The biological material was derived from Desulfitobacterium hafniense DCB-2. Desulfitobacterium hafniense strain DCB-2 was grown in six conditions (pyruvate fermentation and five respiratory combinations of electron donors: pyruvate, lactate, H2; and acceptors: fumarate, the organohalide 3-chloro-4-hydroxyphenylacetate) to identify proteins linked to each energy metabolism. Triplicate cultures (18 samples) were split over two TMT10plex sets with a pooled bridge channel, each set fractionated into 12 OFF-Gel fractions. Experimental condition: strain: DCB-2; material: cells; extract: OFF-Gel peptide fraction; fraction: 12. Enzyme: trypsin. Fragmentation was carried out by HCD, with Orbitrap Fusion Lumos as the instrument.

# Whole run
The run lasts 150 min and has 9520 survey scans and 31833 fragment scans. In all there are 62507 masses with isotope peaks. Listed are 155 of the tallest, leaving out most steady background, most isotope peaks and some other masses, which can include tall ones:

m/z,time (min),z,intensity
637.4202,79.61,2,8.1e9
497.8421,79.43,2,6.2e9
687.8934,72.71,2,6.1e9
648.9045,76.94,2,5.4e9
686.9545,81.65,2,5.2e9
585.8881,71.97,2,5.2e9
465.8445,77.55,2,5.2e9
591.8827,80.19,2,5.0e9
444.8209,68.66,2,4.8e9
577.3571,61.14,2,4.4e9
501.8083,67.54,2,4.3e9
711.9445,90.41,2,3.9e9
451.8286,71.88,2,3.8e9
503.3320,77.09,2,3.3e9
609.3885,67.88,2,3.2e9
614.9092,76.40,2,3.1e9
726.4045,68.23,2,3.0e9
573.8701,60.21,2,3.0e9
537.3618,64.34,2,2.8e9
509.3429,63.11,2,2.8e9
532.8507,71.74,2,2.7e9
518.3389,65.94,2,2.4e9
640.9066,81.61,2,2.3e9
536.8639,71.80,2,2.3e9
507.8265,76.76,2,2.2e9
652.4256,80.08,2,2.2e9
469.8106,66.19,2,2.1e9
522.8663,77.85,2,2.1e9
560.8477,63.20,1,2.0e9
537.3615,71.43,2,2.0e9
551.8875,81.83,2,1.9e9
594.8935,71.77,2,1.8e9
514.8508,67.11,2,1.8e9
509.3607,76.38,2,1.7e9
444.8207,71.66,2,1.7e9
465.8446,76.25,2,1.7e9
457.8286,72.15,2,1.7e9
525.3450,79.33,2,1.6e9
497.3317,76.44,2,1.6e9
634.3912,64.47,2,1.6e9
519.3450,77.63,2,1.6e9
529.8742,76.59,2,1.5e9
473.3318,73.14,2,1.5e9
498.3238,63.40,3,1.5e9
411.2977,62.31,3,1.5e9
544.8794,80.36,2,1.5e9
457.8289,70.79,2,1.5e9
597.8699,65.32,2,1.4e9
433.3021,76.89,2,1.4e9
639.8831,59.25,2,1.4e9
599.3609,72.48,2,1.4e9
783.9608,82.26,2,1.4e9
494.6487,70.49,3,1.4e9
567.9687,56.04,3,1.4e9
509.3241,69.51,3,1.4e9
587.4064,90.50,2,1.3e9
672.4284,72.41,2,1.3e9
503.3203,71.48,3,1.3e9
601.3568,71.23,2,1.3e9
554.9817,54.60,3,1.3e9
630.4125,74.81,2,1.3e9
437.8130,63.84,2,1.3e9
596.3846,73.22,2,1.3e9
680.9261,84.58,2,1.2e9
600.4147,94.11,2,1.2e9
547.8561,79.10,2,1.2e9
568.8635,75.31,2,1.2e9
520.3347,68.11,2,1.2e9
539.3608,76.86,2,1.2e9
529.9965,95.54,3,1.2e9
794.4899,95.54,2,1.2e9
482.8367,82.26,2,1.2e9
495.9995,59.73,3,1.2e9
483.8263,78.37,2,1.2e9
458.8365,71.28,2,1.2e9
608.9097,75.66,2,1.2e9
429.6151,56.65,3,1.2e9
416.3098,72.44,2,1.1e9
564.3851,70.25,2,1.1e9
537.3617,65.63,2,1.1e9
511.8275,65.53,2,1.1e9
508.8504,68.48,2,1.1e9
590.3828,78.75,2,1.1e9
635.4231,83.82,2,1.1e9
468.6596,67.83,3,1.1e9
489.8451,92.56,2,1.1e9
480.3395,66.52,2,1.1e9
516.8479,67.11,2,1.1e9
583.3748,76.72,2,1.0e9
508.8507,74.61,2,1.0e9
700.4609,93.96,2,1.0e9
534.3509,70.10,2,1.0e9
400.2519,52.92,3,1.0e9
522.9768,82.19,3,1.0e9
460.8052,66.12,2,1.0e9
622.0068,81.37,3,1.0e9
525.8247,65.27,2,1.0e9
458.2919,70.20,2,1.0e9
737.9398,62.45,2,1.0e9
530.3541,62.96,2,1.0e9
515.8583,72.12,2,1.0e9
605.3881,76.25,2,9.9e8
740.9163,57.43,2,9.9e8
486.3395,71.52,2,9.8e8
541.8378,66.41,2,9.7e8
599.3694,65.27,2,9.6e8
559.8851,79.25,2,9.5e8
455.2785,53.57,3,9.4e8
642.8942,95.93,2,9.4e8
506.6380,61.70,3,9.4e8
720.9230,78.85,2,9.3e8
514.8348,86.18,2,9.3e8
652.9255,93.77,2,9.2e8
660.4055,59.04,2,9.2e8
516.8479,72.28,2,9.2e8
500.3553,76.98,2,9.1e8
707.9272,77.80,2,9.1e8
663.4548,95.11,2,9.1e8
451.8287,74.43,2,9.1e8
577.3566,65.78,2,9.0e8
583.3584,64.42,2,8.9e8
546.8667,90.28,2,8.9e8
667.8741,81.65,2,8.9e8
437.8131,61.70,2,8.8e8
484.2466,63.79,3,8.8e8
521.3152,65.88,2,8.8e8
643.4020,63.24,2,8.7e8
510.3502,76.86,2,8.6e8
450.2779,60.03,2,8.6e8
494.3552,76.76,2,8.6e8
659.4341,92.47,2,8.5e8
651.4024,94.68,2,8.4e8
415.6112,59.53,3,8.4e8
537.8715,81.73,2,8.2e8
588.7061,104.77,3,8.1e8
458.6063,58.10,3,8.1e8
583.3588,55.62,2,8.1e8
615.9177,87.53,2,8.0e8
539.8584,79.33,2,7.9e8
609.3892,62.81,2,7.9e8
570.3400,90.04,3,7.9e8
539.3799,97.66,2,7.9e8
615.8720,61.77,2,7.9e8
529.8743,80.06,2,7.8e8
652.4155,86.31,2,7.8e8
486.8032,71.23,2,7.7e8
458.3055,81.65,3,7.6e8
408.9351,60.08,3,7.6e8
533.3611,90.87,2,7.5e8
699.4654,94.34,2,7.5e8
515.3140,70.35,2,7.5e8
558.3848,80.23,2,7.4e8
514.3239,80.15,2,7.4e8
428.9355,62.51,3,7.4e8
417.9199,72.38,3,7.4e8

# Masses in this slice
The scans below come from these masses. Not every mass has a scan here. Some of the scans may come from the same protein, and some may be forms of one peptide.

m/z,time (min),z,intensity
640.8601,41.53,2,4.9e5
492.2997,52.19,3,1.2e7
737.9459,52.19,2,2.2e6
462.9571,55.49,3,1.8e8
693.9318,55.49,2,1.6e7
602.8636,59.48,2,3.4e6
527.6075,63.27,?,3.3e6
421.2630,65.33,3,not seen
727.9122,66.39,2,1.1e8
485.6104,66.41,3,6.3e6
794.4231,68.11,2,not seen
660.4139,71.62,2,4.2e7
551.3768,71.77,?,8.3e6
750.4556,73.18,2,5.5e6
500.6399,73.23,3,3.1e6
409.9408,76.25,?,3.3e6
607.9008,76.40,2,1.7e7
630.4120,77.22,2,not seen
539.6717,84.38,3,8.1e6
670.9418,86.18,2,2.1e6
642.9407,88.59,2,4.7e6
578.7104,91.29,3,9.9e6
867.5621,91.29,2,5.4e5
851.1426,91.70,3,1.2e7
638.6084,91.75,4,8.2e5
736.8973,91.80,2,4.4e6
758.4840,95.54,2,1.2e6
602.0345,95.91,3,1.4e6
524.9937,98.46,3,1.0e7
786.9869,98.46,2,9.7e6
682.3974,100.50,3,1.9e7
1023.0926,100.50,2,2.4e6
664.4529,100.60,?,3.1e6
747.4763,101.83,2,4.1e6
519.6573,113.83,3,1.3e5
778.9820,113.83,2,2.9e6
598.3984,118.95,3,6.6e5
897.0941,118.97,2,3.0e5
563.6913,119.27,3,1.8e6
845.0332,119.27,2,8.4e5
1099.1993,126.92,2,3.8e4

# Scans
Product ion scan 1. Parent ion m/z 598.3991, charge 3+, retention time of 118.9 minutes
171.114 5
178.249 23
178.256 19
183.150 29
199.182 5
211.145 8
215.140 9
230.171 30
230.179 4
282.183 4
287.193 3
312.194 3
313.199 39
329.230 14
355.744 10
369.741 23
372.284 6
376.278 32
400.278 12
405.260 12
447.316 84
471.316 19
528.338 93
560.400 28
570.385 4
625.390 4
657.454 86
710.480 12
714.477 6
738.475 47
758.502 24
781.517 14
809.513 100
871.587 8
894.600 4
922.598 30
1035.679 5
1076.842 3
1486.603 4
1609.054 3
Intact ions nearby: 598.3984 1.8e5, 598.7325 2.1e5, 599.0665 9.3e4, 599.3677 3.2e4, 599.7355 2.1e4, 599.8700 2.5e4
Labelled peaks: 376.278 = y1 | 447.316 = y2 | 560.400 = y3 | 657.454 = y4 | 329.230 = y4^2+ | 758.502 = y5 | 871.587 = y6 | 287.193 = b1 | 400.278 = b2 | 471.316 = b3 | 528.338 = b4 | 625.390 = b5 | 738.475 = b6 | 809.513 = b7 | 922.598 = b8 | 1035.679 = b9 | 372.284 = a2 | 710.480 = a6 | 781.517 = a7 | 894.600 = a8 | 183.150 = internal PL-CO | 211.145 = internal PL | 215.140 = internal IT | 282.183 = internal PLA | 312.194 = internal ITP | 230.171 = whole tag
Suggested sequence: (+229.16)-GIAGPLAIITPIAK(+229.16) (high, 99%)
Source protein: Methyl-accepting chemotaxis sensory transducer (Dhaf_4516, B8FWL9)

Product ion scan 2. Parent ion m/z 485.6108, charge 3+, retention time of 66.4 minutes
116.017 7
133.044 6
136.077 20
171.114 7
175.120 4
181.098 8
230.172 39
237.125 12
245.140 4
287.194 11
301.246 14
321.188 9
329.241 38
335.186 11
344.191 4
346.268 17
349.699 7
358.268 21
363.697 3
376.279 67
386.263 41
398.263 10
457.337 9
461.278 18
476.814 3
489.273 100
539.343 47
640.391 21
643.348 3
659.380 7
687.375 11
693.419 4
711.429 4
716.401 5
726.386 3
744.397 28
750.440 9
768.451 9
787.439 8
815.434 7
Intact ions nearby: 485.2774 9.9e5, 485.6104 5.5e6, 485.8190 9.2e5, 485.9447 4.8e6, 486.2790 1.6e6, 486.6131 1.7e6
Labelled peaks: 376.279 = y1 | 539.343 = y2 | 640.391 = y3 | 711.429 = y4 | 768.451 = y5 | 329.241 = b1 | 489.273 = b2 | 687.375 = b4 | 744.397 = b5 | 815.434 = b6 | 358.268 = y1-H2O | 693.419 = y4-H2O | 750.440 = y5-H2O | 726.386 = b5-H2O | 301.246 = a1 | 461.278 = a2 | 659.380 = a4 | 716.401 = a5 | 787.439 = a6 | 133.044 = immonium C(cam) | 136.077 = immonium Y | 230.172 = whole tag
Suggested sequence: (+229.16)-VC(+57.02)PTGATYK(+229.16) (high, 99%)
Source protein: 4Fe-4S ferredoxin iron-sulfur binding domain protein (Dhaf_1510, B8FP37)

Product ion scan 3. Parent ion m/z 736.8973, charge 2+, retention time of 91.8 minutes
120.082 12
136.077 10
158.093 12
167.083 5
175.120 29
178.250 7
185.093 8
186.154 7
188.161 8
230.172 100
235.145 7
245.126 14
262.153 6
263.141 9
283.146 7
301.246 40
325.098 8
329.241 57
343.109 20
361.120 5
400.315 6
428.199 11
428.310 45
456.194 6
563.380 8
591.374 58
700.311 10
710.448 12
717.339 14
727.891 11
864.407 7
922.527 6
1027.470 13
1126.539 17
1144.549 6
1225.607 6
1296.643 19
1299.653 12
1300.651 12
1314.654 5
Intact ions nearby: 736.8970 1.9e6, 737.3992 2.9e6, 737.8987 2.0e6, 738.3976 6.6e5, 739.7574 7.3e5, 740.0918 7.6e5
Labelled peaks: 175.120 = y1 | 262.153 = y2 | 1144.549 = y9 | 329.241 = b1 | 428.310 = b2 | 591.374 = b3 | 158.093 = y1-NH3 | 245.126 = y2-NH3 | 717.339 = y6-H2O | 864.407 = y7-H2O | 1027.470 = y8-H2O | 1126.539 = y9-H2O | 301.246 = a1 | 400.315 = a2 | 563.380 = a3 | 727.891 = precursor-H2O^2+ | 235.145 = internal VY-CO | 263.141 = internal VY | 343.109 = internal P(+15.99)SC(+57.02)-H2O | 361.120 = internal P(+15.99)SC(+57.02) | 120.082 = immonium F | 136.077 = immonium Y | 230.172 = whole tag
Suggested sequence: (+229.16)-VVYFP(+15.99)SC(+57.02)ISR (low, 60%)
Source protein: D-lactate dehydrogenase (cytochrome) (Dhaf_3228, B8G1J4), if the peptide is right

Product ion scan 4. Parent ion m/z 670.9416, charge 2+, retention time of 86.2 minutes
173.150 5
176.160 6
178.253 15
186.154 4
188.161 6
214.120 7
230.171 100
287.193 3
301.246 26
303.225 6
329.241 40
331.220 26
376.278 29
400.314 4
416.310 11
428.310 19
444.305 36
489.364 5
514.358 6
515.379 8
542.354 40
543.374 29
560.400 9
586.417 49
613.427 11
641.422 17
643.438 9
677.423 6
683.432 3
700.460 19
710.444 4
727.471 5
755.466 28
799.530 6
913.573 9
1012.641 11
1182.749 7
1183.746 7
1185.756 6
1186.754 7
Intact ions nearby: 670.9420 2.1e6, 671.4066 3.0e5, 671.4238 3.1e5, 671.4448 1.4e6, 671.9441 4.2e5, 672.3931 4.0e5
Labelled peaks: 376.278 = y1 | 489.364 = y2 | 586.417 = y3 | 700.460 = y4 | 799.530 = y5 | 913.573 = y6 | 1012.641 = y7 | 329.241 = b1 | 428.310 = b2 | 542.354 = b3 | 641.422 = b4 | 755.466 = b5 | 683.432 = y4-NH3 | 301.246 = a1 | 400.314 = a2 | 514.358 = a3 | 613.427 = a4 | 727.471 = a5 | 214.120 = internal VN | 230.171 = whole tag
Suggested sequence: (+229.16)-VVNVNPLK(+229.16) (high, 99%)
Source protein: DUF2577 domain-containing protein (Dhaf_4810, B8FZ53)

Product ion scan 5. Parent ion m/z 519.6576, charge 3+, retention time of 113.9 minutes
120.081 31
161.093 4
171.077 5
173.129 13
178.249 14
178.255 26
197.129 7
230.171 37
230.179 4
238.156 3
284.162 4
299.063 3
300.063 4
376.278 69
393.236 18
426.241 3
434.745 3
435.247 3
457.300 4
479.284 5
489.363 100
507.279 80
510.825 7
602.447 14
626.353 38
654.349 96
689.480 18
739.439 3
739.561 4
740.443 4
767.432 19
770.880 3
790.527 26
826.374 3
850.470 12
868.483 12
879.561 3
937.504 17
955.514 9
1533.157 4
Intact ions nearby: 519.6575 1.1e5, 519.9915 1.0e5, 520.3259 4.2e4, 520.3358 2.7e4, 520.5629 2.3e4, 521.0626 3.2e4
Labelled peaks: 376.278 = y1 | 489.363 = y2 | 602.447 = y3 | 689.480 = y4 | 790.527 = y5 | 393.236 = b1 | 507.279 = b2 | 654.349 = b3 | 767.432 = b4 | 868.483 = b5 | 955.514 = b6 | 850.470 = b5-H2O | 937.504 = b6-H2O | 479.284 = a2 | 626.353 = a3 | 739.439 = a4 | 120.081 = immonium F | 230.171 = whole tag
Suggested sequence: (+229.16)-YNFITSIIK(+229.16) (high, 99%)
Source protein: Ferrous iron transport protein B (Dhaf_3459, B8FQ16)

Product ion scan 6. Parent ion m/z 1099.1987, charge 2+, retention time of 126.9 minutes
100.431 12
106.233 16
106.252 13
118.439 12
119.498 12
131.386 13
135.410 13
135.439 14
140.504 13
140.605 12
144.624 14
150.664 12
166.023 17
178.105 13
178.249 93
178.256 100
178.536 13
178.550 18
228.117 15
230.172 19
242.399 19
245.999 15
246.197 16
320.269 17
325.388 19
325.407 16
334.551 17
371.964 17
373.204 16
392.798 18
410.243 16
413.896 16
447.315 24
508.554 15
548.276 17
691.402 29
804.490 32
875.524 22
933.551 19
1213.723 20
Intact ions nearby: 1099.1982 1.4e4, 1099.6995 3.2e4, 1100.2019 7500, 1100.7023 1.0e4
Against scan 1, the neutral mass is about 404.21 Da heavier. Recurring here: that scan's y2. Shifted by that mass: scan 1's b1 to 691.402 (b5 here), b2 to 804.490 (b6 here), b3 to 875.524 (b7 here), b7 to 1213.723 (b11 here).
Labelled peaks: 447.315 = y2 | 691.402 = b5 | 804.490 = b6 | 875.524 = b7 | 1213.723 = b11 | 230.172 = whole tag
Suggested sequence: (+229.16)-IGSFGIAGPLAIITPIAK(+229.16) (medium, 70%)
Source protein: Methyl-accepting chemotaxis sensory transducer (Dhaf_4516, B8FWL9), if the peptide is right

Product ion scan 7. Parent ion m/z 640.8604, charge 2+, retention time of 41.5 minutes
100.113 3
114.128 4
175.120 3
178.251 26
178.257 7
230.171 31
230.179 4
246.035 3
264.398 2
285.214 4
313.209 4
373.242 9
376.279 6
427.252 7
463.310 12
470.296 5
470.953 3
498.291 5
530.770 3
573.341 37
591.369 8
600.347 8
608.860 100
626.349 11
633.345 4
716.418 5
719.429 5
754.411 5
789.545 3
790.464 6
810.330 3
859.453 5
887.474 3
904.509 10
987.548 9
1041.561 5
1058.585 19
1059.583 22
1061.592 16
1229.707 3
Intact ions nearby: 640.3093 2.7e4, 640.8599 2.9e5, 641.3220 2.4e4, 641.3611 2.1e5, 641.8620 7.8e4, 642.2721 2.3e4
Labelled peaks: 376.279 = y1 | 463.310 = y2 | 591.369 = y3 | 719.429 = y4 | 790.464 = y5 | 904.509 = y6 | 427.252 = b2-CH4SO | 498.291 = b3-CH4SO | 626.349 = b4-CH4SO | 754.411 = b5-CH4SO | 608.860 = precursor-CH4SO^2+ | 230.171 = whole tag
Suggested sequence: (+229.16)-M(+15.99)NAQQSK(+229.16) (fairly high, 90%)
Source protein: Nitrite and sulphite reductase 4Fe-4S region (Dhaf_0868, B8FX45)

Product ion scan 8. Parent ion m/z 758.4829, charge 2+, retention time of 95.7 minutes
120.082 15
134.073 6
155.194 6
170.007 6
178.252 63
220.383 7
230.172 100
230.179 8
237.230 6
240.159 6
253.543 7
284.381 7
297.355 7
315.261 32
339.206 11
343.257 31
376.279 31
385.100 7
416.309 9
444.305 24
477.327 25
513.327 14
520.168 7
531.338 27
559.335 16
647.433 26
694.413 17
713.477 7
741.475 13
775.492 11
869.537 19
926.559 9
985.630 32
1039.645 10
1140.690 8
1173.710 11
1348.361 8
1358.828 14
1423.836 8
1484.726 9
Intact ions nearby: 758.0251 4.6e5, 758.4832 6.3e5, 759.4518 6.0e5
Labelled peaks: 376.279 = y1 | 477.327 = y2 | 647.433 = y4 | 775.492 = y5 | 985.630 = y7 | 1173.710 = y9 | 343.257 = b1 | 444.305 = b2 | 531.338 = b3 | 741.475 = b5 | 869.537 = b6 | 926.559 = b7 | 1039.645 = b8 | 1140.690 = b9 | 513.327 = b3-H2O | 315.261 = a1 | 416.309 = a2 | 713.477 = a5 | 339.206 = internal PLQ | 230.172 = whole tag
Suggested sequence: (+229.16)-LTSPLQGLTK(+229.16) (high, 99%)
Source protein: histidine kinase (Dhaf_1366, B8G2A4)

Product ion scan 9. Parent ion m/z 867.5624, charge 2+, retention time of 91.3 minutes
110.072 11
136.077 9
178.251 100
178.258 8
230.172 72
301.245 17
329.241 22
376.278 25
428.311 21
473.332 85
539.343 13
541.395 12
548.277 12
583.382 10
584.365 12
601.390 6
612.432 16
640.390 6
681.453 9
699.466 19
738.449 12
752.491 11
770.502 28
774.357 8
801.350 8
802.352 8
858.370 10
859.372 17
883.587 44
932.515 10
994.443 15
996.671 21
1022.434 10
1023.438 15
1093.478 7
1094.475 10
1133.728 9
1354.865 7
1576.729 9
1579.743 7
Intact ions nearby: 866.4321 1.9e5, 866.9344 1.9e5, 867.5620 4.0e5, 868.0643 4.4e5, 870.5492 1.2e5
Labelled peaks: 376.278 = y1 | 473.332 = y2 | 601.390 = y3 | 738.449 = y4 | 329.241 = b1 | 428.311 = b2 | 541.395 = b3 | 612.432 = b4 | 699.466 = b5 | 770.502 = b6 | 883.587 = b7 | 996.671 = b8 | 1133.728 = b9 | 583.382 = y3-H2O | 584.365 = y3-NH3 | 681.453 = b5-H2O | 752.491 = b6-H2O | 301.245 = a1 | 110.072 = immonium H | 230.172 = whole tag
Suggested sequence: (+229.16)-VVLASALIHQPK(+229.16) (high, 99%)
Source protein: ABC transporter related (Dhaf_2557, B8FV75)

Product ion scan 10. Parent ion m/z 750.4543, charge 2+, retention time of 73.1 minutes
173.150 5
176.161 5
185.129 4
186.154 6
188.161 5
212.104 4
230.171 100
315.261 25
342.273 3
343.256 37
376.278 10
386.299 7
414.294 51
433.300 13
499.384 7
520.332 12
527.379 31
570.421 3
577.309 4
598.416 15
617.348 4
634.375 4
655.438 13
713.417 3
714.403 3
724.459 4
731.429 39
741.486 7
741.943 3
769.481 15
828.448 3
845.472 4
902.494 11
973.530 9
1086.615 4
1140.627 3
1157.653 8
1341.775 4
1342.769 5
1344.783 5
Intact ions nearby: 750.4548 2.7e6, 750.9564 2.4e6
Labelled peaks: 376.278 = y1 | 433.300 = y2 | 520.332 = y3 | 634.375 = y4 | 731.429 = y5 | 845.472 = y6 | 902.494 = y7 | 973.530 = y8 | 1086.615 = y9 | 1157.653 = y10 | 343.256 = b1 | 414.294 = b2 | 527.379 = b3 | 598.416 = b4 | 655.438 = b5 | 769.481 = b6 | 617.348 = y4-NH3 | 713.417 = y5-H2O | 714.403 = y5-NH3 | 828.448 = y6-NH3 | 1140.627 = y10-NH3 | 315.261 = a1 | 386.299 = a2 | 499.384 = a3 | 570.421 = a4 | 741.486 = a6 | 741.943 = precursor-NH3^2+ | 185.129 = internal AL | 212.104 = internal NP | 230.171 = whole tag
Suggested sequence: (+229.16)-IALAGNPNSGK(+229.16) (high, 99%)
Source protein: Ferrous iron transport protein B (Dhaf_3459, B8FQ16)

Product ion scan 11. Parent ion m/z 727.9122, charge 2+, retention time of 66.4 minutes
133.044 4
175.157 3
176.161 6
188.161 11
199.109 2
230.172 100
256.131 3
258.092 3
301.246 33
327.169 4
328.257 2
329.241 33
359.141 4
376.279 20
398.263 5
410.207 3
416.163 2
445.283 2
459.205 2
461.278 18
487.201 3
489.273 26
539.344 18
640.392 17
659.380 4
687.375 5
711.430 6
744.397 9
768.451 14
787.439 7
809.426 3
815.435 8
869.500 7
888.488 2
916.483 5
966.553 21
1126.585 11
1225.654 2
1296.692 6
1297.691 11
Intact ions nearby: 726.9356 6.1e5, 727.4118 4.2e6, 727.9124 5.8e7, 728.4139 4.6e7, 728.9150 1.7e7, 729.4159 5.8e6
The same neutral mass as scan 2, at another charge and at about the same time. Shared peaks include that scan's b4, b5, b6, y1, y2, y3, y4 and y5.
Labelled peaks: 376.279 = y1 | 539.344 = y2 | 640.392 = y3 | 711.430 = y4 | 768.451 = y5 | 869.500 = y6 | 966.553 = y7 | 1126.585 = y8 | 329.241 = b1 | 489.273 = b2 | 687.375 = b4 | 744.397 = b5 | 815.435 = b6 | 916.483 = b7 | 301.246 = a1 | 461.278 = a2 | 659.380 = a4 | 787.439 = a6 | 888.488 = a7 | 199.109 = internal PT | 256.131 = internal PTG | 258.092 = internal C(+57.02)P | 327.169 = internal PTGA | 359.141 = internal C(+57.02)PT | 416.163 = internal C(+57.02)PTG | 133.044 = immonium C(cam) | 230.172 = whole tag
Suggested sequence: (+229.16)-VC(+57.02)PTGATYK(+229.16) (high, 99%)
Source protein: 4Fe-4S ferredoxin iron-sulfur binding domain protein (Dhaf_1510, B8FP37)

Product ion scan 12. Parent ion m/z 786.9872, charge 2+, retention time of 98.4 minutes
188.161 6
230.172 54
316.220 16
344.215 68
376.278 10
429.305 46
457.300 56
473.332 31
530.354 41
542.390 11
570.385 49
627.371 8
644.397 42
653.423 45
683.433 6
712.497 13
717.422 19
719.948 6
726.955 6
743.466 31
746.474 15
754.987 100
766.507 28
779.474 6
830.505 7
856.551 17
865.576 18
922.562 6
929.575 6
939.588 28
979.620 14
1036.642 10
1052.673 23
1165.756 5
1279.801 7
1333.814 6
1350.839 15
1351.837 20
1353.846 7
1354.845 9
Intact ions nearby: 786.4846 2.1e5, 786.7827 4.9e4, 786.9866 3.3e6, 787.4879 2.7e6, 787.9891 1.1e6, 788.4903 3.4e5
Labelled peaks: 376.278 = y1 | 473.332 = y2 | 530.354 = y3 | 644.397 = y4 | 743.466 = y5 | 856.551 = y6 | 344.215 = b1 | 457.300 = b2 | 570.385 = b3 | 717.422 = b4 | 830.505 = b5 | 929.575 = b6 | 627.371 = y4-NH3 | 939.588 = y7-CH4SO | 1052.673 = y8-CH4SO | 1165.756 = y9-CH4SO | 653.423 = b4-CH4SO | 766.507 = b5-CH4SO | 865.576 = b6-CH4SO | 979.620 = b7-CH4SO | 1036.642 = b8-CH4SO | 316.220 = a1 | 429.305 = a2 | 542.390 = a3 | 754.987 = precursor-CH4SO^2+ | 230.172 = whole tag
Suggested sequence: (+229.16)-NILM(+15.99)IVNGPK(+229.16) (high, 99%)
Source protein: Glucosamine-6-phosphate deaminase (Dhaf_1549, B8FP74)

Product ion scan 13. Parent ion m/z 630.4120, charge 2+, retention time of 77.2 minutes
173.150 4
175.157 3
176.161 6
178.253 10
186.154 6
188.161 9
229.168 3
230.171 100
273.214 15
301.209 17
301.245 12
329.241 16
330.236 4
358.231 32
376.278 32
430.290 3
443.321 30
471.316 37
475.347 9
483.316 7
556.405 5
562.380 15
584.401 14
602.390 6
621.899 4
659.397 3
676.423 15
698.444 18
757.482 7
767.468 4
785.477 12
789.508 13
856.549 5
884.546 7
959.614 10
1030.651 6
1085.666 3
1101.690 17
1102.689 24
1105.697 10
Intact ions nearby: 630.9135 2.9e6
Labelled peaks: 376.278 = y1 | 475.347 = y2 | 562.380 = y3 | 676.423 = y4 | 789.508 = y5 | 959.614 = y7 | 301.209 = b1 | 358.231 = b2 | 471.316 = b3 | 584.401 = b4 | 698.444 = b5 | 785.477 = b6 | 884.546 = b7 | 659.397 = y4-NH3 | 767.468 = b6-H2O | 273.214 = a1 | 330.236 = a2 | 443.321 = a3 | 556.405 = a4 | 757.482 = a6 | 856.549 = a7 | 621.899 = precursor-NH3^2+ | 230.171 = whole tag
Suggested sequence: (+229.16)-AGIINSVK(+229.16) (high, 99%)
Source protein: Transcriptional regulator, BadM/Rrf2 family (Dhaf_1145, B8G0Y9)

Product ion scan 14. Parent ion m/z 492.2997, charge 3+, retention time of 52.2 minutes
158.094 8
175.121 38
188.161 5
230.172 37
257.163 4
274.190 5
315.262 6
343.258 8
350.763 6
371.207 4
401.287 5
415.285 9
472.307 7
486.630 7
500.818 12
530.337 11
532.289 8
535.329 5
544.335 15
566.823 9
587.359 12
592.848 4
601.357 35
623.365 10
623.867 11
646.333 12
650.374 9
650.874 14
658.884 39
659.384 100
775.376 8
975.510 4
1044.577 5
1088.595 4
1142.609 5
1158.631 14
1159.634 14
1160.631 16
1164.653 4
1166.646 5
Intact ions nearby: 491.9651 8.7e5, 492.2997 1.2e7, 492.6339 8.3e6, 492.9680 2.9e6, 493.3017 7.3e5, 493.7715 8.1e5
Labelled peaks: 175.121 = y1 | 274.190 = y2 | 532.289 = y5 | 646.333 = y6 | 775.376 = y7 | 566.823 = y8^2+ | 343.258 = b1 | 350.763 = b2^2+ | 415.285 = b3^2+ | 472.307 = b4^2+ | 500.818 = b5^2+ | 544.335 = b6^2+ | 601.357 = b7^2+ | 158.094 = y1-NH3 | 257.163 = y2-NH3 | 371.207 = y3-NH3 | 535.329 = b6-H2O^2+ | 592.848 = b7-NH3^2+ | 315.262 = a1 | 486.630 = precursor-NH3^3+ | 230.172 = whole tag
Suggested sequence: (+229.16)-LK(+229.16)ENGSNVR (high, 99%)
Source protein: Xanthine/uracil/vitamin C permease (Dhaf_4073, B8FT66)

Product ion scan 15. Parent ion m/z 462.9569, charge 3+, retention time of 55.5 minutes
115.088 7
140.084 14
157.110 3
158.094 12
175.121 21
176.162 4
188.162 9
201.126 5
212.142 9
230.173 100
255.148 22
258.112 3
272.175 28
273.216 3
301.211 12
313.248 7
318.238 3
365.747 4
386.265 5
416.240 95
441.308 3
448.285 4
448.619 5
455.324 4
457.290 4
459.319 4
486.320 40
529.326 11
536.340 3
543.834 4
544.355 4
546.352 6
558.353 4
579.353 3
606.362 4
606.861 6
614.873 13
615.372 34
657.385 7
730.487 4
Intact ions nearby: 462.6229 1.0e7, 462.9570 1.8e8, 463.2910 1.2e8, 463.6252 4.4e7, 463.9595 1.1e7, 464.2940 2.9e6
Labelled peaks: 175.121 = y1 | 272.175 = y2 | 730.487 = y4 | 365.747 = y4^2+ | 486.320 = y6^2+ | 543.834 = y7^2+ | 301.211 = b1 | 416.240 = b2 | 529.326 = b3 | 657.385 = b4 | 558.353 = b6^2+ | 157.110 = y1-H2O | 158.094 = y1-NH3 | 255.148 = y2-NH3 | 273.216 = a1 | 441.308 = internal TK(+229.16)-H2O | 455.324 = internal K(+229.16)P | 459.319 = internal TK(+229.16) | 230.173 = whole tag
Suggested sequence: (+229.16)-ADLQTK(+229.16)PR (high, 99%)
Source protein: 4Fe-4S ferredoxin iron-sulfur binding domain protein (Dhaf_1510, B8FP37)

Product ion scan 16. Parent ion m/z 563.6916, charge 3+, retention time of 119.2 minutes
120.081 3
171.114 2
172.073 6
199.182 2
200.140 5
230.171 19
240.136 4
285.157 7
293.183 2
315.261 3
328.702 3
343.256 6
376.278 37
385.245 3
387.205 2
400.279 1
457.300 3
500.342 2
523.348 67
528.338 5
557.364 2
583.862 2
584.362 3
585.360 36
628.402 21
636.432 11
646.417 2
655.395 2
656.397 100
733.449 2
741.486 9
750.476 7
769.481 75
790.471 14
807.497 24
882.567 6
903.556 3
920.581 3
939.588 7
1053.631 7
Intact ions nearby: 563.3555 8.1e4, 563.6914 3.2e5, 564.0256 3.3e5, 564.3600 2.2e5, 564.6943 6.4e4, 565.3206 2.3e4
Labelled peaks: 376.278 = y1 | 523.348 = y2 | 636.432 = y3 | 750.476 = y4 | 807.497 = y5 | 920.581 = y6 | 343.256 = b1 | 400.279 = b2 | 457.300 = b3 | 528.338 = b4 | 585.360 = b5 | 656.397 = b6 | 769.481 = b7 | 882.567 = b8 | 939.588 = b9 | 1053.631 = b10 | 733.449 = y4-NH3 | 790.471 = y5-NH3 | 903.556 = y6-NH3 | 315.261 = a1 | 500.342 = a4 | 557.364 = a5 | 628.402 = a6 | 741.486 = a7 | 171.114 = internal IG | 172.073 = internal GN | 285.157 = internal IGN | 120.081 = immonium F | 230.171 = whole tag
Suggested sequence: (+229.16)-IGGAGALIGNLFK(+229.16) (high, 99%)
Source protein: DegV family protein (Dhaf_2385, B8FTI0)

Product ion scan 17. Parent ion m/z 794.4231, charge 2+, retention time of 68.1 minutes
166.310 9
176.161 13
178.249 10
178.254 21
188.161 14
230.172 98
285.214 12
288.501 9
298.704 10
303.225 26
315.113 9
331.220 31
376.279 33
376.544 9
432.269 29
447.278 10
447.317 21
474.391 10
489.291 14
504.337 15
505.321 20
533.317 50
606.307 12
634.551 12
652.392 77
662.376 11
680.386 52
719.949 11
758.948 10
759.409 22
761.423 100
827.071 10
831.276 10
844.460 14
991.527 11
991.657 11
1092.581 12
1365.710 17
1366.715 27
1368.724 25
Labelled peaks: 376.279 = y1 | 447.317 = y2 | 504.337 = y3 | 761.423 = y5 | 331.220 = b1 | 432.269 = b2 | 533.317 = b3 | 680.386 = b4 | 844.460 = y6-CH4SO | 991.527 = y7-CH4SO | 1092.581 = y8-CH4SO | 662.376 = b4-H2O | 303.225 = a1 | 505.321 = a3 | 652.392 = a4 | 315.113 = internal PC(+57.02)G | 230.172 = whole tag
Suggested sequence: (+229.16)-TTTFM(+15.99)PC(+57.02)GAK(+229.16) (high, 99%)
Source protein: Ferrous iron transport protein B (Dhaf_3459, B8FQ16)

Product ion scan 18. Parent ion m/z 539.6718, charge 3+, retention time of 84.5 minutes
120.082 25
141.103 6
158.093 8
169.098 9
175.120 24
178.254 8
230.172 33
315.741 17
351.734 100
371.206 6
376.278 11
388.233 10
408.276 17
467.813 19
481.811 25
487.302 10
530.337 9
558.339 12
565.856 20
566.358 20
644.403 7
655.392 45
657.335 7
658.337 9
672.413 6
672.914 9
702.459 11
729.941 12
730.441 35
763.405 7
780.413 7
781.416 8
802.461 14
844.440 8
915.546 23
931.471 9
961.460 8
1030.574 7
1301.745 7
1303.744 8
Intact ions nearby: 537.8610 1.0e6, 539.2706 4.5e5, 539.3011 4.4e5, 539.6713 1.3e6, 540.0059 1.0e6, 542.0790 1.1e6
Labelled peaks: 175.120 = y1 | 388.233 = y4 | 487.302 = y5 | 558.339 = y6 | 655.392 = y7 | 802.461 = y8 | 915.546 = y9 | 1030.574 = y10 | 702.459 = b2 | 351.734 = b2^2+ | 408.276 = b3^2+ | 481.811 = b4^2+ | 530.337 = b5^2+ | 565.856 = b6^2+ | 672.413 = b9^2+ | 158.093 = y1-NH3 | 371.206 = y4-NH3 | 141.103 = internal PA-CO | 169.098 = internal PA | 120.082 = immonium F | 230.172 = whole tag | 566.358 = b6^2+ iso1 | 672.914 = b9^2+ iso1
Suggested sequence: (+229.16)-K(+229.16)DIFPAVGGVR (high, 99%)
Source protein: D-lactate dehydrogenase (cytochrome) (Dhaf_3228, B8G1J4)

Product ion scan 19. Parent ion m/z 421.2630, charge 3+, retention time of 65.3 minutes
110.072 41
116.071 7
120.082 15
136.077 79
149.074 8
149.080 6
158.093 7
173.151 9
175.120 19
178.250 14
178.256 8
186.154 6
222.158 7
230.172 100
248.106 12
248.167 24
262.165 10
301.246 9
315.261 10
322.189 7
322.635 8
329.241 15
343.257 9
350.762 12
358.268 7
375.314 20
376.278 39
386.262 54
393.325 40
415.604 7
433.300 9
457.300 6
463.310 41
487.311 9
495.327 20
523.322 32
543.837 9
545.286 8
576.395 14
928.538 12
Labelled peaks: 376.278 = y1 | 463.310 = y2 | 576.395 = y3 | 329.241 = b1 | 386.262 = b2 | 523.322 = b3 | 262.165 = b3^2+ | 301.246 = a1 | 358.268 = a2 | 495.327 = a3 | 110.072 = immonium H | 136.077 = immonium Y | 230.172 = whole tag
Suggested sequence: (+229.16)-VGHYLSK(+229.16) (high, 98%)
Source protein: Methyl-accepting chemotaxis sensory transducer (Dhaf_4516, B8FWL9)

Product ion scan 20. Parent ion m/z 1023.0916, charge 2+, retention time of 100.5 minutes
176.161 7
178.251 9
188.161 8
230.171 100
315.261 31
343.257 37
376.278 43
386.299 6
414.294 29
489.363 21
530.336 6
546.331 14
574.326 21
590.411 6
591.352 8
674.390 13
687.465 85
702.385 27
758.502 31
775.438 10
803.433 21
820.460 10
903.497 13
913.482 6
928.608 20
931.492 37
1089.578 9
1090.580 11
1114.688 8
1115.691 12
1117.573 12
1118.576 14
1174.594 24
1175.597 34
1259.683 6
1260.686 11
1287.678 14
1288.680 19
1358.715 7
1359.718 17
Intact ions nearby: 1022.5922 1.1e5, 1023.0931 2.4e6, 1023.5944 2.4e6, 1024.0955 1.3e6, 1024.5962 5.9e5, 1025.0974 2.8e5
Labelled peaks: 376.278 = y1 | 489.363 = y2 | 590.411 = y3 | 687.465 = y4 | 758.502 = y5 | 928.608 = y7 | 1114.688 = y8 | 343.257 = b1 | 414.294 = b2 | 574.326 = b3 | 702.385 = b4 | 803.433 = b5 | 931.492 = b6 | 1117.573 = b7 | 1174.594 = b8 | 1287.678 = b9 | 1358.715 = b10 | 913.482 = b6-H2O | 315.261 = a1 | 386.299 = a2 | 546.331 = a3 | 674.390 = a4 | 775.438 = a5 | 903.497 = a6 | 1089.578 = a7 | 1259.683 = a9 | 230.171 = whole tag | 1090.580 = a7 iso1 | 1118.576 = b7 iso1 | 1175.597 = b8 iso1 | 1288.680 = b9 iso1
Suggested sequence: (+229.16)-IAC(+57.02)QTQWGLAPTLK(+229.16) (high, 99%)
Source protein: 4Fe-4S ferredoxin iron-sulfur binding domain protein (Dhaf_1510, B8FP37)

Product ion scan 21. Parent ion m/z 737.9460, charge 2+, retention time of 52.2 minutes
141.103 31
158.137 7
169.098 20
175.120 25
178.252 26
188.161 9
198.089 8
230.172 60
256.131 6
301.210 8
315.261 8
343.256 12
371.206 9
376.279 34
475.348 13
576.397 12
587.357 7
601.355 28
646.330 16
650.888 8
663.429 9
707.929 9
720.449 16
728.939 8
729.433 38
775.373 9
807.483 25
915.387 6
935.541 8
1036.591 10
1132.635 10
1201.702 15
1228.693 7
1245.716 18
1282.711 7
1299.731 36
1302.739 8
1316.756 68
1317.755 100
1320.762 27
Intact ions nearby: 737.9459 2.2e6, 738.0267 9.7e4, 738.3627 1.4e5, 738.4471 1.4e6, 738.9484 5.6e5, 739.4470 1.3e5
Same neutral mass as scan 14, at another charge and at about the same time. The peaks in common include that scan's b1, b7^2+, y1, y6 and y7.
Labelled peaks: 175.120 = y1 | 646.330 = y6 | 775.373 = y7 | 1132.635 = y8 | 343.256 = b1 | 1201.702 = b7 | 601.355 = b7^2+ | 650.888 = b8^2+ | 371.206 = y3-NH3 | 315.261 = a1 | 728.939 = precursor-H2O^2+ | 729.433 = precursor-NH3^2+ | 230.172 = whole tag
Suggested sequence: (+229.16)-LK(+229.16)ENGSNVR (high, 99%)
Source protein: Xanthine/uracil/vitamin C permease (Dhaf_4073, B8FT66)

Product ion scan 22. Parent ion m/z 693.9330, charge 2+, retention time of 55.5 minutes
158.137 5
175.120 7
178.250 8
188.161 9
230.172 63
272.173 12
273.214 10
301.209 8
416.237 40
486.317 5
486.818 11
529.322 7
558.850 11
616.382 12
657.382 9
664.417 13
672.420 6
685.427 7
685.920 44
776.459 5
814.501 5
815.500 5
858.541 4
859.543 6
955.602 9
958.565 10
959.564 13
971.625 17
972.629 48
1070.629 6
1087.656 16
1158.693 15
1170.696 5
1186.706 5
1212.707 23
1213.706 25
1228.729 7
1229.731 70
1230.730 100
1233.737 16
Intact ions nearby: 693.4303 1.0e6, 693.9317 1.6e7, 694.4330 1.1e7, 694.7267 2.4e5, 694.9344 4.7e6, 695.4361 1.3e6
Same neutral mass as scan 15, in a different charge state and at about the same time. Recurring here: scan 15's b1, b2, b3, b4, y1, y2 and y6^2+.
Labelled peaks: 175.120 = y1 | 272.173 = y2 | 858.541 = y5 | 971.625 = y6 | 486.317 = y6^2+ | 301.209 = b1 | 416.237 = b2 | 529.322 = b3 | 657.382 = b4 | 273.214 = a1 | 230.172 = whole tag
Suggested sequence: (+229.16)-ADLQTK(+229.16)PR (high, 99%)
Source protein: 4Fe-4S ferredoxin iron-sulfur binding domain protein (Dhaf_1510, B8FP37)

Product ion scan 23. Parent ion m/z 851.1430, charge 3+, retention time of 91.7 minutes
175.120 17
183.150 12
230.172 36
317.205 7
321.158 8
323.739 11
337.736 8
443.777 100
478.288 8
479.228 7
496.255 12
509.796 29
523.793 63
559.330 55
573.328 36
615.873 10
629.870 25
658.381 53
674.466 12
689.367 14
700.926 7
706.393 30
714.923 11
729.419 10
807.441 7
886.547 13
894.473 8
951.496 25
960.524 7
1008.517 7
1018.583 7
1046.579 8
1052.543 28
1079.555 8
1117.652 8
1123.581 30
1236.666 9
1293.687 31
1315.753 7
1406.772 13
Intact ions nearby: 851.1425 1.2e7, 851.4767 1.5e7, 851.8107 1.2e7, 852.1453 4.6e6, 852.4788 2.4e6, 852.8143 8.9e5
Labelled peaks: 175.120 = y1 | 496.255 = y4 | 706.393 = y6 | 807.441 = y7 | 894.473 = y8 | 951.496 = y9 | 1052.543 = y10 | 1123.581 = y11 | 1236.666 = y12 | 1293.687 = y13 | 1406.772 = y14 | 317.205 = b1 | 674.466 = b2 | 337.736 = b2^2+ | 886.547 = b4 | 443.777 = b4^2+ | 1046.579 = b5 | 523.793 = b5^2+ | 573.328 = b6^2+ | 629.870 = b7^2+ | 1315.753 = b8 | 658.381 = b8^2+ | 714.923 = b9^2+ | 321.158 = y2-NH3 | 479.228 = y4-NH3 | 689.367 = y6-NH3 | 1018.583 = a5 | 230.172 = whole tag
Suggested sequence: (+229.16)-SK(+229.16)PDC(+57.02)VLGLATGSTPIGTYR (high, 99%)
Source protein: Glucosamine-6-phosphate deaminase (Dhaf_1549, B8FP74)

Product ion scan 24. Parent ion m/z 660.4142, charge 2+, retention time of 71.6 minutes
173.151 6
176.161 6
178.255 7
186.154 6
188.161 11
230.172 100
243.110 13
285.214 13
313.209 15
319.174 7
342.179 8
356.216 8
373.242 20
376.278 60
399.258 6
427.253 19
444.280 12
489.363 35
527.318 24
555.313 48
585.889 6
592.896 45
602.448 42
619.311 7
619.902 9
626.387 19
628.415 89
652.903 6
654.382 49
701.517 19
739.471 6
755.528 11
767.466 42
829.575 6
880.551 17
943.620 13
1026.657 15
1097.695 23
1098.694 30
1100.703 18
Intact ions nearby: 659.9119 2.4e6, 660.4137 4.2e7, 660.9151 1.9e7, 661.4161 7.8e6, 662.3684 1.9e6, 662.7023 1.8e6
Labelled peaks: 376.278 = y1 | 489.363 = y2 | 602.448 = y3 | 701.517 = y4 | 829.575 = y5 | 943.620 = y6 | 619.311 = b3 | 427.253 = b2-CH4SO | 555.313 = b3-CH4SO | 654.382 = b4-CH4SO | 767.466 = b5-CH4SO | 880.551 = b6-CH4SO | 628.415 = precursor-CH4SO^2+ | 342.179 = internal NQV | 230.172 = whole tag
Suggested sequence: (+229.16)-M(+15.99)NQVLIK(+229.16) (high, 99%)
Source protein: ABC transporter related (Dhaf_2557, B8FV75)

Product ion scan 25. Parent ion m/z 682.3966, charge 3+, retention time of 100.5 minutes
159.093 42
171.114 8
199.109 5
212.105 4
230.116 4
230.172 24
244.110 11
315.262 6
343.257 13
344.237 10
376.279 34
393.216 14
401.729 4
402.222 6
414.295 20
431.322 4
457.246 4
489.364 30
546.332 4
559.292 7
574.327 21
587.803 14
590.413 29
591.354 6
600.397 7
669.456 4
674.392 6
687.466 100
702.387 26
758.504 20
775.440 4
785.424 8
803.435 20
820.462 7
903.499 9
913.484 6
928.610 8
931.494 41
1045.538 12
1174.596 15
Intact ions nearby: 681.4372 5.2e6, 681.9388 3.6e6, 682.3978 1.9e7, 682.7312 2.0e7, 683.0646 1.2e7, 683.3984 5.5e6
Same neutral mass as scan 20, in a different charge state and at about the same time. Recurring here: scan 20's b6, b8, y1, y2, y3, y4, y5 and y7.
Labelled peaks: 376.279 = y1 | 489.364 = y2 | 590.413 = y3 | 687.466 = y4 | 344.237 = y4^2+ | 758.504 = y5 | 928.610 = y7 | 343.257 = b1 | 414.295 = b2 | 574.327 = b3 | 702.387 = b4 | 803.435 = b5 | 931.494 = b6 | 1174.596 = b8 | 669.456 = y4-H2O | 785.424 = b5-H2O | 913.484 = b6-H2O | 315.262 = a1 | 546.332 = a3 | 674.392 = a4 | 775.440 = a5 | 903.499 = a6 | 171.114 = internal GL | 199.109 = internal PT | 212.105 = internal QT-H2O | 230.116 = internal QT | 244.110 = internal WG | 159.093 = immonium W | 230.172 = whole tag
Suggested sequence: (+229.16)-IAC(+57.02)QTQWGLAPTLK(+229.16) (high, 99%)
Source protein: 4Fe-4S ferredoxin iron-sulfur binding domain protein (Dhaf_1510, B8FP37)

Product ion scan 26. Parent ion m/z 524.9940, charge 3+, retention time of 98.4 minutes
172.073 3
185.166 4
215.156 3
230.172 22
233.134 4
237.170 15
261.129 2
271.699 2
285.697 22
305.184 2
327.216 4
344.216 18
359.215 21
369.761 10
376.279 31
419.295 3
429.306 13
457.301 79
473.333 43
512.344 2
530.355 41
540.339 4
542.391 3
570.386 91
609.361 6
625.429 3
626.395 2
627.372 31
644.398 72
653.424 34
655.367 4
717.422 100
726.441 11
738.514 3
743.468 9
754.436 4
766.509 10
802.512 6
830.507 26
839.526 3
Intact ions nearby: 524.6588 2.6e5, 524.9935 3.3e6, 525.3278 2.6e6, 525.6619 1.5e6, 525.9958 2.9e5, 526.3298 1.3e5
The same neutral mass as scan 12, in a different charge state and at about the same time. Shared peaks include scan 12's b3, b4, b5, y1, y2, y3, y4 and y5.
Labelled peaks: 376.279 = y1 | 473.333 = y2 | 237.170 = y2^2+ | 530.355 = y3 | 644.398 = y4 | 743.468 = y5 | 344.216 = b1 | 457.301 = b2 | 570.386 = b3 | 717.422 = b4 | 830.507 = b5 | 512.344 = y3-H2O | 627.372 = y4-NH3 | 726.441 = y5-NH3 | 839.526 = y6-NH3 | 653.424 = b4-CH4SO | 766.509 = b5-CH4SO | 429.306 = a2 | 542.391 = a3 | 802.512 = a5 | 172.073 = internal NG | 233.134 = internal LM(+15.99)-CO | 261.129 = internal LM(+15.99) | 230.172 = whole tag
Suggested sequence: (+229.16)-NILM(+15.99)IVNGPK(+229.16) (high, 99%)
Source protein: Glucosamine-6-phosphate deaminase (Dhaf_1549, B8FP74)

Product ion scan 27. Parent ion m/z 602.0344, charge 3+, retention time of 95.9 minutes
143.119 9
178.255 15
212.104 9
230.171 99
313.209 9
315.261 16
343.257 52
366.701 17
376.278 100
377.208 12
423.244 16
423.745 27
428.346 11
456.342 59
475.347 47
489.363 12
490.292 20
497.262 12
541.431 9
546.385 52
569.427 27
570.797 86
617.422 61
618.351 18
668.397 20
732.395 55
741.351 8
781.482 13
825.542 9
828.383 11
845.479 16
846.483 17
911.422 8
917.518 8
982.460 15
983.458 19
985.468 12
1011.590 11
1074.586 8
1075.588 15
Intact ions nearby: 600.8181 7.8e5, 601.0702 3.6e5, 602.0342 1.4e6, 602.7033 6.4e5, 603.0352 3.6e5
Labelled peaks: 376.278 = y1 | 475.347 = y2 | 546.385 = y3 | 617.422 = y4 | 377.208 = b1 | 490.292 = b2 | 618.351 = b3 | 732.395 = b4 | 845.479 = b5 | 1074.586 = b8 | 668.397 = b4-CH4SO | 781.482 = b5-CH4SO | 230.171 = whole tag | 846.483 = b5 iso1
Suggested sequence: (+229.16)-M(+15.99)IQNLATGIAAVK(+229.16) (high, 99%)
Source protein: Glutamine synthetase catalytic region (Dhaf_0922, B8FY98)

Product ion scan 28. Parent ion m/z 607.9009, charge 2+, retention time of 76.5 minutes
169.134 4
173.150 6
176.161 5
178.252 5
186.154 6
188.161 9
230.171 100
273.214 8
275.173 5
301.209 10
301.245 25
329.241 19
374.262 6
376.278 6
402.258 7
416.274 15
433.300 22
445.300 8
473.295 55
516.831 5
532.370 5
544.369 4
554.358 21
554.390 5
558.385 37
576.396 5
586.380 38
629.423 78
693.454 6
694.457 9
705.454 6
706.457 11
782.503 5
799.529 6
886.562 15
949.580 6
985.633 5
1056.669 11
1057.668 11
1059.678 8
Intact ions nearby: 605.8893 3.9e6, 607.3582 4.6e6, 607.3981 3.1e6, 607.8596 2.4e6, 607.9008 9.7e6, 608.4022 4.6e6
Labelled peaks: 433.300 = y2 | 532.370 = y3 | 629.423 = y4 | 799.529 = y6 | 886.562 = y7 | 329.241 = b1 | 416.274 = b2 | 473.295 = b3 | 586.380 = b4 | 782.503 = b6 | 301.245 = a1 | 445.300 = a3 | 558.385 = a4 | 554.390 = internal PVK(+229.16) | 230.171 = whole tag
Suggested sequence: (+229.16)-VSGIPVK(+229.16)G (high, 99%)
Source protein: Ferrous iron transport protein B (Dhaf_3459, B8FQ16)

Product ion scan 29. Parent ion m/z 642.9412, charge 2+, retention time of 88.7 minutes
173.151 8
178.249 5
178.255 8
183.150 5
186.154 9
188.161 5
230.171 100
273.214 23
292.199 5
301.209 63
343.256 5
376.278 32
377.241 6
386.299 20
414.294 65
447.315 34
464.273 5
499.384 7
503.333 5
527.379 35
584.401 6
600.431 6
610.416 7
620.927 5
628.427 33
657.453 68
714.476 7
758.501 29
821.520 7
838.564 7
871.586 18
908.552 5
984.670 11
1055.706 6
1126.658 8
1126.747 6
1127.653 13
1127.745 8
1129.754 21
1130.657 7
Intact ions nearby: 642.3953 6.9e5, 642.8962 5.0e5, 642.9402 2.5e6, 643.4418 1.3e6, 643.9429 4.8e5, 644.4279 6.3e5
Against scan 1, the neutral mass is about 508.31 Da lighter. Recurring here: that scan's y1, y2, y4, y5 and y6. Moved by the same mass: scan 1's b7 to 301.209 (b1 here), b8 to 414.294 (b2 here), b9 to 527.379 (b3 here).
Labelled peaks: 376.278 = y1 | 447.315 = y2 | 657.453 = y4 | 758.501 = y5 | 871.586 = y6 | 984.670 = y7 | 301.209 = b1 | 414.294 = b2 | 527.379 = b3 | 628.427 = b4 | 838.564 = b6 | 610.416 = b4-H2O | 273.214 = a1 | 386.299 = a2 | 499.384 = a3 | 600.431 = a4 | 230.171 = whole tag
Suggested sequence: (+229.16)-AIITPIAK(+229.16) (high, 99%)
Source protein: Methyl-accepting chemotaxis sensory transducer (Dhaf_4516, B8FWL9)

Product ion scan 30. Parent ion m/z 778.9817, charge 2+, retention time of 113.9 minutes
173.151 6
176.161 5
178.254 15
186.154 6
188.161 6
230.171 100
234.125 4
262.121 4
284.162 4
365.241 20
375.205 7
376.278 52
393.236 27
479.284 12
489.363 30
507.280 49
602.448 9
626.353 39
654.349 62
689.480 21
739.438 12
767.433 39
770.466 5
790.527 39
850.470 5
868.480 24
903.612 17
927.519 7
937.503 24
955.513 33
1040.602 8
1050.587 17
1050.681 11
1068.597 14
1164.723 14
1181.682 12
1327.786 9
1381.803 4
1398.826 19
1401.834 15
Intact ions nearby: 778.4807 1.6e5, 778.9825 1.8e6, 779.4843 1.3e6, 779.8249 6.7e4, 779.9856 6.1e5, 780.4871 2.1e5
Same neutral mass as scan 5, at another charge and at about the same time. Shared peaks include scan 5's b4, b5, b6, y1, y2, y3, y4 and y5.
Labelled peaks: 376.278 = y1 | 489.363 = y2 | 602.448 = y3 | 689.480 = y4 | 790.527 = y5 | 903.612 = y6 | 1050.681 = y7 | 1164.723 = y8 | 393.236 = b1 | 507.280 = b2 | 654.349 = b3 | 767.433 = b4 | 868.480 = b5 | 955.513 = b6 | 1068.597 = b7 | 1181.682 = b8 | 850.470 = b5-H2O | 937.503 = b6-H2O | 1050.587 = b7-H2O | 365.241 = a1 | 479.284 = a2 | 626.353 = a3 | 739.438 = a4 | 927.519 = a6 | 1040.602 = a7 | 770.466 = precursor-NH3^2+ | 234.125 = internal NF-CO | 262.121 = internal NF | 375.205 = internal NFI | 230.171 = whole tag
Suggested sequence: (+229.16)-YNFITSIIK(+229.16) (high, 99%)
Source protein: Ferrous iron transport protein B (Dhaf_3459, B8FQ16)

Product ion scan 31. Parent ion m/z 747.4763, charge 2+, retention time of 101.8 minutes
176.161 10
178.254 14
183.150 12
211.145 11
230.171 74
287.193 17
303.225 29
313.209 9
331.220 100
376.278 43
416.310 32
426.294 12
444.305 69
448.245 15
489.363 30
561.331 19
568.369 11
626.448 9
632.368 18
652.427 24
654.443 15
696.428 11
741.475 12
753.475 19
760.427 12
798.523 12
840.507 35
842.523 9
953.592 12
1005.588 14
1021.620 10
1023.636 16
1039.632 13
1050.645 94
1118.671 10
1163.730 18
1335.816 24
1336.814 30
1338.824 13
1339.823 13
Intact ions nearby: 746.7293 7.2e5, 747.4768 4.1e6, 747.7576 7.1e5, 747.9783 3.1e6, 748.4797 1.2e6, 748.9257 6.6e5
Labelled peaks: 376.278 = y1 | 489.363 = y2 | 652.427 = y3 | 753.475 = y4 | 840.507 = y5 | 953.592 = y6 | 1050.645 = y7 | 1163.730 = y8 | 331.220 = b1 | 444.305 = b2 | 654.443 = b4 | 741.475 = b5 | 842.523 = b6 | 1005.588 = b7 | 1118.671 = b8 | 426.294 = b2-H2O | 303.225 = a1 | 416.310 = a2 | 626.448 = a4 | 183.150 = internal LP-CO | 211.145 = internal LP | 230.171 = whole tag
Suggested sequence: (+229.16)-TLPLSTYLK(+229.16) (high, 99%)
Source protein: Replication restart protein PriA (priA, B8FS82)

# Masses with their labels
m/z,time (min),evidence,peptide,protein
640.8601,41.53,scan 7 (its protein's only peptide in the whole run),(+229.16)-M(+15.99)NAQQSK(+229.16),Nitrite and sulphite reductase 4Fe-4S region (B8FX45) (rests on one peptide)
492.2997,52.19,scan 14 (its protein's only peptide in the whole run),(+229.16)-LK(+229.16)ENGSNVR,Xanthine/uracil/vitamin C permease (B8FT66) (rests on one peptide)
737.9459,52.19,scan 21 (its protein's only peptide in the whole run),(+229.16)-LK(+229.16)ENGSNVR,Xanthine/uracil/vitamin C permease (B8FT66) (rests on one peptide)
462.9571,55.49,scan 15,(+229.16)-ADLQTK(+229.16)PR,4Fe-4S ferredoxin iron-sulfur binding domain protein (B8FP37)
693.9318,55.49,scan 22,(+229.16)-ADLQTK(+229.16)PR,4Fe-4S ferredoxin iron-sulfur binding domain protein (B8FP37)
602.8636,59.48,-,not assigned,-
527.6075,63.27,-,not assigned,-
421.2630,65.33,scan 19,(+229.16)-VGHYLSK(+229.16),Methyl-accepting chemotaxis sensory transducer (B8FWL9)
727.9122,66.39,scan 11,(+229.16)-VC(+57.02)PTGATYK(+229.16),4Fe-4S ferredoxin iron-sulfur binding domain protein (B8FP37)
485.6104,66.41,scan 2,(+229.16)-VC(+57.02)PTGATYK(+229.16),4Fe-4S ferredoxin iron-sulfur binding domain protein (B8FP37)
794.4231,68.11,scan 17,(+229.16)-TTTFM(+15.99)PC(+57.02)GAK(+229.16),Ferrous iron transport protein B (B8FQ16)
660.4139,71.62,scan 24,(+229.16)-M(+15.99)NQVLIK(+229.16),ABC transporter related (B8FV75)
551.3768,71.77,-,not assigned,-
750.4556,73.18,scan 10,(+229.16)-IALAGNPNSGK(+229.16),Ferrous iron transport protein B (B8FQ16)
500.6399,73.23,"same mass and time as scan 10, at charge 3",(+229.16)-IALAGNPNSGK(+229.16),Ferrous iron transport protein B (B8FQ16)
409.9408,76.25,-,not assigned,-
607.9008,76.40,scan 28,(+229.16)-VSGIPVK(+229.16)G,Ferrous iron transport protein B (B8FQ16)
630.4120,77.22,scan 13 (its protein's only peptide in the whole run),(+229.16)-AGIINSVK(+229.16),"Transcriptional regulator, BadM/Rrf2 family (B8G0Y9) (rests on one peptide)"
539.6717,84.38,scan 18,(+229.16)-K(+229.16)DIFPAVGGVR,D-lactate dehydrogenase (cytochrome) (B8G1J4)
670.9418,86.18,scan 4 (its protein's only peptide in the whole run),(+229.16)-VVNVNPLK(+229.16),DUF2577 domain-containing protein (B8FZ53) (rests on one peptide)
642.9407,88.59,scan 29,(+229.16)-AIITPIAK(+229.16),Methyl-accepting chemotaxis sensory transducer (B8FWL9)
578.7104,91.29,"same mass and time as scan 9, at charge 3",(+229.16)-VVLASALIHQPK(+229.16),ABC transporter related (B8FV75)
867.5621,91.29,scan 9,(+229.16)-VVLASALIHQPK(+229.16),ABC transporter related (B8FV75)
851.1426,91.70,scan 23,(+229.16)-SK(+229.16)PDC(+57.02)VLGLATGSTPIGTYR,Glucosamine-6-phosphate deaminase (B8FP74)
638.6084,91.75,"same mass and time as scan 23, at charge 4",(+229.16)-SK(+229.16)PDC(+57.02)VLGLATGSTPIGTYR,Glucosamine-6-phosphate deaminase (B8FP74)
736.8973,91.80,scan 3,(+229.16)-VVYFP(+15.99)SC(+57.02)ISR (uncertain),"D-lactate dehydrogenase (cytochrome) (B8G1J4), if the peptide is right"
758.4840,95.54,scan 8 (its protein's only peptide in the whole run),(+229.16)-LTSPLQGLTK(+229.16),histidine kinase (B8G2A4) (rests on one peptide)
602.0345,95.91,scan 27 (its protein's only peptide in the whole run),(+229.16)-M(+15.99)IQNLATGIAAVK(+229.16),Glutamine synthetase catalytic region (B8FY98) (rests on one peptide)
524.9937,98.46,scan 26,(+229.16)-NILM(+15.99)IVNGPK(+229.16),Glucosamine-6-phosphate deaminase (B8FP74)
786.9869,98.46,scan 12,(+229.16)-NILM(+15.99)IVNGPK(+229.16),Glucosamine-6-phosphate deaminase (B8FP74)
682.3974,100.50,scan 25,(+229.16)-IAC(+57.02)QTQWGLAPTLK(+229.16),4Fe-4S ferredoxin iron-sulfur binding domain protein (B8FP37)
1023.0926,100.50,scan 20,(+229.16)-IAC(+57.02)QTQWGLAPTLK(+229.16),4Fe-4S ferredoxin iron-sulfur binding domain protein (B8FP37)
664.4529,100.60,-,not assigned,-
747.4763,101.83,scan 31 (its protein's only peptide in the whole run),(+229.16)-TLPLSTYLK(+229.16),priA (rests on one peptide)
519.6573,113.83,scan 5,(+229.16)-YNFITSIIK(+229.16),Ferrous iron transport protein B (B8FQ16)
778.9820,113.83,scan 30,(+229.16)-YNFITSIIK(+229.16),Ferrous iron transport protein B (B8FQ16)
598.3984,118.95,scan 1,(+229.16)-GIAGPLAIITPIAK(+229.16),Methyl-accepting chemotaxis sensory transducer (B8FWL9)
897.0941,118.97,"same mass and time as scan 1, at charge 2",(+229.16)-GIAGPLAIITPIAK(+229.16),Methyl-accepting chemotaxis sensory transducer (B8FWL9)
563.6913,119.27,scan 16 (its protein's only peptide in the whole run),(+229.16)-IGGAGALIGNLFK(+229.16),DegV family protein (B8FTI0) (rests on one peptide)
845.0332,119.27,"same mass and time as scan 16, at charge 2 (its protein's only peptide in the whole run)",(+229.16)-IGGAGALIGNLFK(+229.16),DegV family protein (B8FTI0) (rests on one peptide)
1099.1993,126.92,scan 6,(+229.16)-IGSFGIAGPLAIITPIAK(+229.16) (uncertain),"Methyl-accepting chemotaxis sensory transducer (B8FWL9), if the peptide is right"

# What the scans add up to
- Scans 1, 19 and 29: 3 peptides of Methyl-accepting chemotaxis sensory transducer (Dhaf_4516, B8FWL9). These scans cover residues 92-105 and 274-280 of its 285 residues. Scan 6 may belong here too.
- Scans 2, 11, 15, 20, 22 and 25: 3 peptides of 4Fe-4S ferredoxin iron-sulfur binding domain protein (Dhaf_1510, B8FP37). These scans cover residues 21-34, 69-77 and 166-173 of its 182 residues.
- Scans 5, 10, 17, 28 and 30: 4 peptides of Ferrous iron transport protein B (Dhaf_3459, B8FQ16). These scans cover residues 5-15, 244-252, 423-432 and 708-715 of its 715 residues.
- Scans 9 and 24: 2 peptides of ABC transporter related (Dhaf_2557, B8FV75). These scans cover residues 1-7 and 145-156 of its 259 residues.
- Scans 12, 23 and 26: 2 peptides of Glucosamine-6-phosphate deaminase (Dhaf_1549, B8FP74). These scans cover residues 26-45 and 203-212 of its 271 residues.